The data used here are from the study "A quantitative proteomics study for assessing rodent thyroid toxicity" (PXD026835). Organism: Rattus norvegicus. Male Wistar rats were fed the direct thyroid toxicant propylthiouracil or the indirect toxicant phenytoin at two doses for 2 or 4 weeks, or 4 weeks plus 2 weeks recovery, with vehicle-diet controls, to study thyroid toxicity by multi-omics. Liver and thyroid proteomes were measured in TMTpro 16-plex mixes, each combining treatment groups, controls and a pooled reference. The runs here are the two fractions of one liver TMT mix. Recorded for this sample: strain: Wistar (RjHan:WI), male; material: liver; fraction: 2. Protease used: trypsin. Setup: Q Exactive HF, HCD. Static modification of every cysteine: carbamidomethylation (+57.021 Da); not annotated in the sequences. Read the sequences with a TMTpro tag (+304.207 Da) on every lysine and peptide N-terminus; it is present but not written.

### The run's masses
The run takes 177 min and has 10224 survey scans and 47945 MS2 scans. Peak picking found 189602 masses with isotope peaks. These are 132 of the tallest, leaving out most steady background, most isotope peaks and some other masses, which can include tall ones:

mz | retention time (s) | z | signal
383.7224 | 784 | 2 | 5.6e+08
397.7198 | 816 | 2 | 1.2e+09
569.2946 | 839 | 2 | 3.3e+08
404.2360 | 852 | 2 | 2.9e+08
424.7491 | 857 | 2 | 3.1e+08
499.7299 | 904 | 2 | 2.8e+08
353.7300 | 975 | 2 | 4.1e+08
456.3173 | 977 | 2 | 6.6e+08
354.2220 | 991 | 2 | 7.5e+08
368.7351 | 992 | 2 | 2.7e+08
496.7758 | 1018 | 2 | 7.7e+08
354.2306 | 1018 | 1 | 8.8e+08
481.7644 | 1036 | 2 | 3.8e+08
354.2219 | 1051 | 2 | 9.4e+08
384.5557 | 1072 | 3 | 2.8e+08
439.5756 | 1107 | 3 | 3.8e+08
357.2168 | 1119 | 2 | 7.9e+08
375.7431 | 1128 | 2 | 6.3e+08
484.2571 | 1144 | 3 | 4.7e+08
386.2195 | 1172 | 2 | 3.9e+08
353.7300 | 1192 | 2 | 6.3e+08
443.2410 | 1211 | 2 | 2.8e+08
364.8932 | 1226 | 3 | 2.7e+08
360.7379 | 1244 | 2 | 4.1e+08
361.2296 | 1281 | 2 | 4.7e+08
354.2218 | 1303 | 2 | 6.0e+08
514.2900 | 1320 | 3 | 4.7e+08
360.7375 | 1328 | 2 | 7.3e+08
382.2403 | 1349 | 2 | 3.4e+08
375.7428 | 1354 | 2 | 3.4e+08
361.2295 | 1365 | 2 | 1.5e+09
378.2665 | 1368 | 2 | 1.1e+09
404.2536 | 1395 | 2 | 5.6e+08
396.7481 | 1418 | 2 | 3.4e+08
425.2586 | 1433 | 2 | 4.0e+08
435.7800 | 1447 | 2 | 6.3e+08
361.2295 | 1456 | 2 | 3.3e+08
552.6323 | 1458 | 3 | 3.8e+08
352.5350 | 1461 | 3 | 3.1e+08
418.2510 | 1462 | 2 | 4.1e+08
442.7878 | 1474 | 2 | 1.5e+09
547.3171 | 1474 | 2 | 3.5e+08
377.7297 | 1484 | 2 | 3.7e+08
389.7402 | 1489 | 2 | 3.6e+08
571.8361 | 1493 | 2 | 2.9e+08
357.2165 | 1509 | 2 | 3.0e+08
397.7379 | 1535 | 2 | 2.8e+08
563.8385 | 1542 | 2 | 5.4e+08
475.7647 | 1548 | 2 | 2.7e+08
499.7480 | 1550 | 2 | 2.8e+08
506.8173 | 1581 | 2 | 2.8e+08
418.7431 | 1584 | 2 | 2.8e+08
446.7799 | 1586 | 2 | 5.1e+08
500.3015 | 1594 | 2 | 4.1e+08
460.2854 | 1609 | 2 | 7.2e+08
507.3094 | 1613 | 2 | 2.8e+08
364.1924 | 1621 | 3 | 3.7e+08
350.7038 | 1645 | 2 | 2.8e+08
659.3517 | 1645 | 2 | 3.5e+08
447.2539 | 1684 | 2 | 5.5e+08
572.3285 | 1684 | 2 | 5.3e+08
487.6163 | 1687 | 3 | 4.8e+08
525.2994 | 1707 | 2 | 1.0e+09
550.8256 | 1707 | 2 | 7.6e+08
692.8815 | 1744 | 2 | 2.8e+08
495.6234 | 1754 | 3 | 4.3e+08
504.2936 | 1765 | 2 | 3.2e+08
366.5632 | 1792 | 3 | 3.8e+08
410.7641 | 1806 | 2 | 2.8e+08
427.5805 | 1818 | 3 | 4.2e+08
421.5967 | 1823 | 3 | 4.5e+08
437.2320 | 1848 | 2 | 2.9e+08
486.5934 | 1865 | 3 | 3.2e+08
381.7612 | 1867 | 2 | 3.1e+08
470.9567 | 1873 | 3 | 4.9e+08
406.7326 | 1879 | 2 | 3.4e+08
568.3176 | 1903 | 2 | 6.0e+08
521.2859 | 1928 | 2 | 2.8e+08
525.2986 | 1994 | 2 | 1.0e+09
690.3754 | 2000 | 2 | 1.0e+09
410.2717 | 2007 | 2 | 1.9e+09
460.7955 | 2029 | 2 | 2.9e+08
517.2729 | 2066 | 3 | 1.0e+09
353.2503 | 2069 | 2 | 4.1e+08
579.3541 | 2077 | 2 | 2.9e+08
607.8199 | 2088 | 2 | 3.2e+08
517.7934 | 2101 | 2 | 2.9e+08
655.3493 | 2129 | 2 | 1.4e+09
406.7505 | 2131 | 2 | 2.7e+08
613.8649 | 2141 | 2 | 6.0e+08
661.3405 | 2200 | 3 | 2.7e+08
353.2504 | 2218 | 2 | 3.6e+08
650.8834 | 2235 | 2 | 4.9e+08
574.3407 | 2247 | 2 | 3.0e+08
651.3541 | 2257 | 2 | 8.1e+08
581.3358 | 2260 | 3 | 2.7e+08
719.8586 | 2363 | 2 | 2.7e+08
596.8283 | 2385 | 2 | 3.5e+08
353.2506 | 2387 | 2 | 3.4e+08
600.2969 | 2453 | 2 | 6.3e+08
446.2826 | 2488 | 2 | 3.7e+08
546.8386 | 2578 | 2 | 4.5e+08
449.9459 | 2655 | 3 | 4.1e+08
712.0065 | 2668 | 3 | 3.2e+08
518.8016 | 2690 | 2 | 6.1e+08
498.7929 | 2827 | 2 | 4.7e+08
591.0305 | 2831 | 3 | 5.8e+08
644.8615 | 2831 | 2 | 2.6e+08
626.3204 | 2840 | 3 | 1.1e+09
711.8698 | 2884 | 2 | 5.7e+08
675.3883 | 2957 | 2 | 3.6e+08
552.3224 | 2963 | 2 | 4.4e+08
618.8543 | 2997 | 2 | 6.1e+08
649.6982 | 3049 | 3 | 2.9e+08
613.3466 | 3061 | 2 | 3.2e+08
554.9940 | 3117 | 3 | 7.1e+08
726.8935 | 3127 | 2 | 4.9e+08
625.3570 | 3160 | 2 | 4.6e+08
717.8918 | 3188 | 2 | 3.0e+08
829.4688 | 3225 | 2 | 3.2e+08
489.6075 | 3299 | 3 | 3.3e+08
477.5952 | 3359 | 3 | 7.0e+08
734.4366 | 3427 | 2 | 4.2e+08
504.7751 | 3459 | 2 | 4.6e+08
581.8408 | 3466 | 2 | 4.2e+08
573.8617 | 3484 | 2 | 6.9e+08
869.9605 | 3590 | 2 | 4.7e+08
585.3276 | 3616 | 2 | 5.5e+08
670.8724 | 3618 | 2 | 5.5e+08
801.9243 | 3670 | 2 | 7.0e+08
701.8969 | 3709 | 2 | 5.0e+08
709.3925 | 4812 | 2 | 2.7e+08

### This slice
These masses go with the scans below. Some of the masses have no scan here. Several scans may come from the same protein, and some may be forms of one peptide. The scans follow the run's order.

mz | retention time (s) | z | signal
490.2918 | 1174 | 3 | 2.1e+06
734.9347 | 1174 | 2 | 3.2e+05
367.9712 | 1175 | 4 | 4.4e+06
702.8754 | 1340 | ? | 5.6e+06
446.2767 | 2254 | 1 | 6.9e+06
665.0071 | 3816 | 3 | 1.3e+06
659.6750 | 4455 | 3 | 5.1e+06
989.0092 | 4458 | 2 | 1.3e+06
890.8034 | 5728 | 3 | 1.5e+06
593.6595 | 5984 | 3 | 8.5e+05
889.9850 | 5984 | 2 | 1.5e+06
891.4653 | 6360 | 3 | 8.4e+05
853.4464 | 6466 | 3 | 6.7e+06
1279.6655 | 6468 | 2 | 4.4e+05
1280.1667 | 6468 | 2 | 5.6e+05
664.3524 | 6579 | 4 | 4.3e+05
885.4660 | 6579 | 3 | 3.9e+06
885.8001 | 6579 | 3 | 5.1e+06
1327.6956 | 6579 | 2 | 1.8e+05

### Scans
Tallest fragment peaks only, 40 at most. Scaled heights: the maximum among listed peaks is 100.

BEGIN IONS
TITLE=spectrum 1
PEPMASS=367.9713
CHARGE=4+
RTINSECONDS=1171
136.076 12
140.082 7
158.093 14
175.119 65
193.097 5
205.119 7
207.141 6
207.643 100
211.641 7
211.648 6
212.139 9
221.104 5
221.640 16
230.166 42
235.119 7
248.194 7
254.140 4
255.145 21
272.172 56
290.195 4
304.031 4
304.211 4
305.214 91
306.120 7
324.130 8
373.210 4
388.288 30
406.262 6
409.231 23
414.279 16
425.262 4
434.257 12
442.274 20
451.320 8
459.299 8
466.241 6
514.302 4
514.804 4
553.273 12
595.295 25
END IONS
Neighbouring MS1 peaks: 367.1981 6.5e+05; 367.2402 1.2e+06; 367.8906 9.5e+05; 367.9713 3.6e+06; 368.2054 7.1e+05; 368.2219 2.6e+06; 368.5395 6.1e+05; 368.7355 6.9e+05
Peptide matches: {"HKGEHPR": 0.99}
Protein: Formimidoyltransferase-cyclodeaminase (Ftcd, O88618)
Peak labels: 158.09 is y1-NH3; 175.12 is y1; 205.12 is y3^2+; 221.64 is b1^2+; 255.15 is y2-NH3; 272.17 is y2; 305.21 is intact tag; 306.12 is int(GEH-H2O); 324.13 is int(GEH); 409.23 is y3; 414.28 is a1; 442.27 is b1; 514.30 is y6^2+; 514.80 is y6^2+ isotope; 595.30 is y5

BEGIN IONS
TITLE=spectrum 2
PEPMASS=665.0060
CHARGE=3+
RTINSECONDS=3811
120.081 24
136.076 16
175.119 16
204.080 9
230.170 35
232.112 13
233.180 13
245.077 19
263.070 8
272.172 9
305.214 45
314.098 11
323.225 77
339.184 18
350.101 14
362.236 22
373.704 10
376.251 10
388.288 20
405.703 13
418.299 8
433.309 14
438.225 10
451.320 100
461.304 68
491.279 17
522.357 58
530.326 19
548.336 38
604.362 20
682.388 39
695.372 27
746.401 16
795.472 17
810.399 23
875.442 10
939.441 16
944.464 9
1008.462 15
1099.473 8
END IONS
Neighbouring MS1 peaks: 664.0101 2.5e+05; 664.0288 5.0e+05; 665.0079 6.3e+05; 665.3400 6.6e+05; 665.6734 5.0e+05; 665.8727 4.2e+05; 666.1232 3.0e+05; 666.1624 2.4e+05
Peptide matches: {"GVSM[Oxidation]DECVLCAK": 0.99}
Protein: Formimidoyltransferase-cyclodeaminase (Ftcd, O88618)
Peak labels: 245.08 is int(DE); 263.07 is int(M[Oxidation]D); 305.21 is intact tag; 350.10 is int(SM[Oxidation]D); 362.24 is b1; 433.31 is a2; 451.32 is y1; 461.30 is b2; 522.36 is y2; 530.33 is b3-H2O; 548.34 is b3; 682.39 is y3; 695.37 is b4; 746.40 is b5-CH4SO; 795.47 is y4; 810.40 is b5; 875.44 is b6-CH4SO; 939.44 is b6; 1099.47 is b7

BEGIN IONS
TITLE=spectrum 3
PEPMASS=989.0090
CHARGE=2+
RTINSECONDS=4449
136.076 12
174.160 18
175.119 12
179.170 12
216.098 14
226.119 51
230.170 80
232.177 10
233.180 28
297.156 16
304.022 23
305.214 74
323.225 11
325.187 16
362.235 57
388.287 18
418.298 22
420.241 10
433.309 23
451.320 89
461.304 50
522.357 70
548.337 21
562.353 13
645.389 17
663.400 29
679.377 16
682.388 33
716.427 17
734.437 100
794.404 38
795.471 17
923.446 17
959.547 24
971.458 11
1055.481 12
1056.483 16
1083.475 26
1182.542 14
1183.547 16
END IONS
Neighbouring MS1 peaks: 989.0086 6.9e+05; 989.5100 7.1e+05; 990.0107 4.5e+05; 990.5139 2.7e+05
Against scan 2, the neutral mass is about 15.99 Da lighter. Shared peaks include that scan's b1, b2, b3, y1, y2, y3 and y4. Shifted by that mass: scan 2's b4 to 679.38, b5 to 794.40, b6 to 923.45, b7 to 1083.48.
Peptide matches: {"GVSMDECVLCAK": 0.99}
Protein: Formimidoyltransferase-cyclodeaminase (Ftcd, O88618)
Peak labels: 305.21 is intact tag; 362.24 is b1; 433.31 is a2; 451.32 is y1; 461.30 is b2; 522.36 is y2; 548.34 is b3; 679.38 is b4; 682.39 is y3; 794.40 is b5; 795.47 is y4; 923.45 is b6; 1055.48 is a7; 1083.48 is b7; 1182.54 is b8; 1183.55 is b8 isotope

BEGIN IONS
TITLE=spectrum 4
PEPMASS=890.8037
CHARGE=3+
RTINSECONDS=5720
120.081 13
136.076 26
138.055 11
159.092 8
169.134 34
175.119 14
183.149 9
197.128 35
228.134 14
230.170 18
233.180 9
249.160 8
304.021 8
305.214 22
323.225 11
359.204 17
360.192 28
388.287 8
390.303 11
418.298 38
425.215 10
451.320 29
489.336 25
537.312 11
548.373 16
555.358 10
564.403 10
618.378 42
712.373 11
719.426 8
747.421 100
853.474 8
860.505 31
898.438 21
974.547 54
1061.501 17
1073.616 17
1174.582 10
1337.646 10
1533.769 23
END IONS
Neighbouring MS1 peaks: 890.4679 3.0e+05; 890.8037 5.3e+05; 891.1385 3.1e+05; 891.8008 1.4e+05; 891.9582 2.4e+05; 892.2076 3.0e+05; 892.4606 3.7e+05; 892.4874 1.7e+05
Peptide matches: {"LAEELNVPVYLYGEAAQM[Oxidation]PSR": 0.90}
Protein: Formimidoyltransferase-cyclodeaminase (Ftcd, O88618)
Peak labels: 136.08 is immonium Y; 169.13 is int(VP-CO); 175.12 is y1; 197.13 is int(VP); 228.13 is int(LN); 305.21 is intact tag; 359.20 is y3; 360.19 is int(PVY); 390.30 is a1; 418.30 is b1; 489.34 is b2; 618.38 is b3; 712.37 is y7-CH4SO; 719.43 is a4; 747.42 is b4; 860.51 is b5; 898.44 is y9-CH4SO; 974.55 is b6; 1061.50 is y10-CH4SO; 1073.62 is b7; 1174.58 is y11-CH4SO; 1337.65 is y12-CH4SO; 1533.77 is y14-CH4SO

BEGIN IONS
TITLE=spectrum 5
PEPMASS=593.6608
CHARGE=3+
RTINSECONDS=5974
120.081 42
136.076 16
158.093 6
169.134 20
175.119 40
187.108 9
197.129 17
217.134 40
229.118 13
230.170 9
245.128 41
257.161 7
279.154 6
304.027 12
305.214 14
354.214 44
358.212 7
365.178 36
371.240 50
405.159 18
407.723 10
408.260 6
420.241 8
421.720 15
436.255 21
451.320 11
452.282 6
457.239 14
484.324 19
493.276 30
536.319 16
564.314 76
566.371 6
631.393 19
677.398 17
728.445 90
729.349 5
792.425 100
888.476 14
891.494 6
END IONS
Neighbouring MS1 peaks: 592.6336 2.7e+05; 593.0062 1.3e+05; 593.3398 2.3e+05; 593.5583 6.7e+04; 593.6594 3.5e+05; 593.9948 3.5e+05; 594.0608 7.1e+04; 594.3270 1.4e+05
Peptide matches: {"MGALDVCPFIPVR": 0.99}
Protein: Formimidoyltransferase-cyclodeaminase (Ftcd, O88618)
Peak labels: 120.08 is immonium F; 158.09 is y1-NH3; 169.13 is int(PV-CO); 175.12 is y1; 197.13 is int(PV); 217.13 is int(PF-CO); 229.12 is int(LD); 245.13 is int(PF); 257.16 is y2-NH3; 305.21 is intact tag; 354.21 is y3-NH3; 358.21 is int(PFI); 371.24 is y3; 405.16 is int(CPF); 408.26 is a1; 436.26 is b1; 484.32 is y4; 493.28 is b2; 536.32 is a3; 564.31 is b3; 631.39 is y5; 677.40 is b4; 728.45 is y6; 792.43 is b5; 888.48 is y7; 891.49 is b6

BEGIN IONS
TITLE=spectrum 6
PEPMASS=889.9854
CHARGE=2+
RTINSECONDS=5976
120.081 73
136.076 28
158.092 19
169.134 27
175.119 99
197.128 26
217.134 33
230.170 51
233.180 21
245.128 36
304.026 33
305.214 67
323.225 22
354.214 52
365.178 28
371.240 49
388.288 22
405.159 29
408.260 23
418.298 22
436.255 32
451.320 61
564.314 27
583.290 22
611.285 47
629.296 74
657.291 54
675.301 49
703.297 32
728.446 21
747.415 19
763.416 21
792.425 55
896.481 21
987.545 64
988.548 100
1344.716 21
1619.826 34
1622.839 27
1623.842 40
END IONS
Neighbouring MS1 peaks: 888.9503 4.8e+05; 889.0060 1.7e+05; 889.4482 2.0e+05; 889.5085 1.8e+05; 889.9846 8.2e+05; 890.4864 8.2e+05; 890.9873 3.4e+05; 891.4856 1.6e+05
Same neutral mass as scan 5, in a different charge state and at about the same time. Shared peaks include scan 5's b1, b3, b5, y1, y3 and y6.
Peptide matches: {"MGALDVCPFIPVR": 0.99}
Protein: Formimidoyltransferase-cyclodeaminase (Ftcd, O88618)
Peak labels: 120.08 is immonium F; 158.09 is y1-NH3; 175.12 is y1; 305.21 is intact tag; 354.21 is y3-NH3; 371.24 is y3; 405.16 is int(CPF); 408.26 is a1; 436.26 is b1; 564.31 is b3; 728.45 is y6; 792.43 is b5; 987.55 is y8

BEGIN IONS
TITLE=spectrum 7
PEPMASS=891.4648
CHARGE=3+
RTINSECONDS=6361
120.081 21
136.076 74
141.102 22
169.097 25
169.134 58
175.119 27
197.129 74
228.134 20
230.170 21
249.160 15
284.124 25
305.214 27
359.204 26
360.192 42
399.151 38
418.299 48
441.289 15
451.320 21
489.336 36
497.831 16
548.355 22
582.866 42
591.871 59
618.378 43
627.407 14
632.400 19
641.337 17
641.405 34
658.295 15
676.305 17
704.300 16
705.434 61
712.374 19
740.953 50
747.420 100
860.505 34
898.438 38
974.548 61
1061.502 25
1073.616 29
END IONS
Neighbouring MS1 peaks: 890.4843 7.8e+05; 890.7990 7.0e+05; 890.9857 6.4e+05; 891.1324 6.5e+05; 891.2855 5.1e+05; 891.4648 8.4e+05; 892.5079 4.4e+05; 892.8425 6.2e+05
Peptide matches: {"LAEELNVPVYLYGEAAQM[Oxidation]PSR selected as M+2": 0.90}
Protein: Formimidoyltransferase-cyclodeaminase (Ftcd, O88618)
Peak labels: 136.08 is immonium Y; 175.12 is y1; 305.21 is intact tag; 359.20 is y3; 360.19 is int(PVY); 418.30 is b1; 489.34 is b2; 618.38 is b3; 641.34 is y6-CH4SO; 712.37 is y7-CH4SO; 747.42 is b4; 860.51 is b5; 898.44 is y9-CH4SO; 974.55 is b6; 1061.50 is y10-CH4SO; 1073.62 is b7

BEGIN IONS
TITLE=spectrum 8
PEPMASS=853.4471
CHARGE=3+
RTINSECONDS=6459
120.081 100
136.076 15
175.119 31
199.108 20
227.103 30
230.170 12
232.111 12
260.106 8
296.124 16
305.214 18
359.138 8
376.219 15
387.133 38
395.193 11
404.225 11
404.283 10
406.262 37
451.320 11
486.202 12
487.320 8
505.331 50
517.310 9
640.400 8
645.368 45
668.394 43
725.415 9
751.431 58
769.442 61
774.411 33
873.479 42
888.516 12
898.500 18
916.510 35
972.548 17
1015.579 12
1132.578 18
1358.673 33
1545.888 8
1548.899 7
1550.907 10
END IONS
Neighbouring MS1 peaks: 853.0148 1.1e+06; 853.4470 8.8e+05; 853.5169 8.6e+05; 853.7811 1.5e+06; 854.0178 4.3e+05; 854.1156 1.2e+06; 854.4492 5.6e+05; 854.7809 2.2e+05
Peptide matches: {"TVYTFVGQPECVVEGALSAAR": 0.99}
Protein: Formimidoyltransferase-cyclodeaminase (Ftcd, O88618)
Peak labels: 120.08 is immonium F; 136.08 is immonium Y; 175.12 is y1; 199.11 is int(PE-CO); 227.10 is int(PE); 232.11 is int(CV-CO); 260.11 is int(CV); 305.21 is intact tag; 387.13 is int(PEC); 404.23 is y4; 406.26 is b1; 486.20 is int(PECV); 487.32 is b2-H2O; 505.33 is b2; 517.31 is y5; 640.40 is a3; 645.37 is y7; 668.39 is b3; 751.43 is b4-H2O; 769.44 is b4; 774.41 is y8; 873.48 is y9; 888.52 is a5; 898.50 is b5-H2O; 916.51 is b5; 972.55 is y10; 1015.58 is b6; 1132.58 is y11; 1358.67 is y13

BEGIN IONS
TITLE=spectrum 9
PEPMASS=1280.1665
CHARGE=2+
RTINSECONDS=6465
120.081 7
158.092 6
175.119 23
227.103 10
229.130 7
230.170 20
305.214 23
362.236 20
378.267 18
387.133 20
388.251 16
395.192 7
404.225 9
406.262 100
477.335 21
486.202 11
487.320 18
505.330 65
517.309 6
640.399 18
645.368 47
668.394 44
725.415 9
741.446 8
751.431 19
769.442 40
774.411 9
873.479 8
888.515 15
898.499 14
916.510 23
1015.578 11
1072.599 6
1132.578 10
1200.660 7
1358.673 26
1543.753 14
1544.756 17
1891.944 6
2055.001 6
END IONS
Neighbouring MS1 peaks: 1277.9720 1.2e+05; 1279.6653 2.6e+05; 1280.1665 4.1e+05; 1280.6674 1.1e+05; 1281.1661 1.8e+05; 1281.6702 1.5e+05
Peptide matches: {"TVYTFVGQPECVVEGALSAAR selected as M+1": 0.99}
Protein: Formimidoyltransferase-cyclodeaminase (Ftcd, O88618)
Peak labels: 120.08 is immonium F; 158.09 is y1-NH3; 175.12 is y1; 227.10 is int(PE); 229.13 is y2-NH3; 305.21 is intact tag; 378.27 is a1; 387.13 is int(PEC); 404.23 is y4; 406.26 is b1; 477.34 is a2; 486.20 is int(PECV); 487.32 is b2-H2O; 505.33 is b2; 517.31 is y5; 640.40 is a3; 645.37 is y7; 668.39 is b3; 741.45 is a4; 751.43 is b4-H2O; 769.44 is b4; 774.41 is y8; 873.48 is y9; 888.52 is a5; 898.50 is b5-H2O; 916.51 is b5; 1015.58 is b6; 1072.60 is b7; 1132.58 is y11; 1200.66 is b8; 1358.67 is y13; 1543.75 is y15; 1544.76 is y15 isotope

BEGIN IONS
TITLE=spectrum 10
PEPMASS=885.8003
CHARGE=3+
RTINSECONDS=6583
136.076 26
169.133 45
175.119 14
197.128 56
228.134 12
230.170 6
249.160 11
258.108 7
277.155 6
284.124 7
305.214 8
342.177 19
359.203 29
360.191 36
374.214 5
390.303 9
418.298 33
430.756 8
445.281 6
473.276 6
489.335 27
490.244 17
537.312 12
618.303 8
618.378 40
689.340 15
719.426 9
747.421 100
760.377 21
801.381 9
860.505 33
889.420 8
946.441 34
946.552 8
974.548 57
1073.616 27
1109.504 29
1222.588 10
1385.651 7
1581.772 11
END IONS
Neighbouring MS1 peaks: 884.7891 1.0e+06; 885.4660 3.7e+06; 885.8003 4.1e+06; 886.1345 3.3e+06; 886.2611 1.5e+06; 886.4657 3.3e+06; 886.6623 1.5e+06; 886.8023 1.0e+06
Peptide matches: {"LAEELNVPVYLYGEAAQMPSR selected as M+1": 0.99}
Protein: Formimidoyltransferase-cyclodeaminase (Ftcd, O88618)
Peak labels: 136.08 is immonium Y; 169.13 is int(VP-CO); 175.12 is y1; 197.13 is int(VP); 228.13 is int(LN); 249.16 is int(YL-CO); 258.11 is int(GEA); 277.16 is int(YL); 305.21 is intact tag; 342.18 is y3-NH3; 359.20 is y3; 360.19 is int(PVY); 390.30 is a1; 418.30 is b1; 473.28 is int(PVYL); 489.34 is b2; 490.24 is y4; 618.30 is y5; 618.38 is b3; 689.34 is y6; 719.43 is a4; 747.42 is b4; 760.38 is y7; 860.51 is b5; 889.42 is y8; 946.44 is y9; 946.55 is a6; 974.55 is b6; 1073.62 is b7; 1109.50 is y10; 1222.59 is y11; 1385.65 is y12; 1581.77 is y14

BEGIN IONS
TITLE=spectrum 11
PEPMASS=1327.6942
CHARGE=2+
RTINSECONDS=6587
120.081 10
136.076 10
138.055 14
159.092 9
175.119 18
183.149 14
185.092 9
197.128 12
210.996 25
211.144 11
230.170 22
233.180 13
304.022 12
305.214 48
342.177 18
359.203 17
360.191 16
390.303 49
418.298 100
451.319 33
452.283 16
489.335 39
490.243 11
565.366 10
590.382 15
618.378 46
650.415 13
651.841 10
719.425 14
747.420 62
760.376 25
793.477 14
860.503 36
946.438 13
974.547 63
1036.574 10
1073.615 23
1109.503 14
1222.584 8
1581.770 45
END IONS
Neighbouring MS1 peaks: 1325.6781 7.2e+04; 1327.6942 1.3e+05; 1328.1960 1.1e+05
Against scan 4, this peptide measures about 16.02 Da lighter. Shared peaks include scan 4's b2, b3, b4, b5, b6, b7, y1 and y3.
Peptide matches: {"LAEELNVPVYLYGEAAQMPSR": 0.99}
Protein: Formimidoyltransferase-cyclodeaminase (Ftcd, O88618)
Peak labels: 136.08 is immonium Y; 175.12 is y1; 185.09 is int(PS); 197.13 is int(VP); 305.21 is intact tag; 342.18 is y3-NH3; 359.20 is y3; 360.19 is int(PVY); 390.30 is a1; 418.30 is b1; 489.34 is b2; 490.24 is y4; 590.38 is a3; 618.38 is b3; 719.43 is a4; 747.42 is b4; 760.38 is y7; 860.50 is b5; 946.44 is y9; 974.55 is b6; 1073.62 is b7; 1109.50 is y10; 1222.58 is y11; 1581.77 is y14

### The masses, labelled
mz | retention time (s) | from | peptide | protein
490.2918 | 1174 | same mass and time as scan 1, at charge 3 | HKGEHPR | Ftcd
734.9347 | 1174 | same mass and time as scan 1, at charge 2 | HKGEHPR | Ftcd
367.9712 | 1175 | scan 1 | HKGEHPR | Ftcd
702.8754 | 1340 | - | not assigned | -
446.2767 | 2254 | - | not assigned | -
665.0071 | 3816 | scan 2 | GVSM[Oxidation]DECVLCAK | Ftcd
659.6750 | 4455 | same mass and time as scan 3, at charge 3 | GVSMDECVLCAK | Ftcd
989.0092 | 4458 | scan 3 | GVSMDECVLCAK | Ftcd
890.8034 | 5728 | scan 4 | LAEELNVPVYLYGEAAQM[Oxidation]PSR | Ftcd
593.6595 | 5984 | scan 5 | MGALDVCPFIPVR | Ftcd
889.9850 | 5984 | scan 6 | MGALDVCPFIPVR | Ftcd
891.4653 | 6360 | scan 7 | LAEELNVPVYLYGEAAQM[Oxidation]PSR selected as M+2 | Ftcd
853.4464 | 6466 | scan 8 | TVYTFVGQPECVVEGALSAAR | Ftcd
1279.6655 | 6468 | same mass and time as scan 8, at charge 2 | TVYTFVGQPECVVEGALSAAR | Ftcd
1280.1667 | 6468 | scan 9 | TVYTFVGQPECVVEGALSAAR selected as M+1 | Ftcd
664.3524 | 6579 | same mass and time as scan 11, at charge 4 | LAEELNVPVYLYGEAAQMPSR | Ftcd
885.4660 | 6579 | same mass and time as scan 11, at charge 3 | LAEELNVPVYLYGEAAQMPSR | Ftcd
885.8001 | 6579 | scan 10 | LAEELNVPVYLYGEAAQMPSR selected as M+1 | Ftcd
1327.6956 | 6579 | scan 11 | LAEELNVPVYLYGEAAQMPSR | Ftcd

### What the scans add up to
- Scans 1, 2, 3, 4, 5, 6, 7, 8, 9, 10 and 11: 5 peptides of Formimidoyltransferase-cyclodeaminase (Ftcd, O88618). These scans cover residues 47-67, 78-109 and 115-135 of its 541 residues.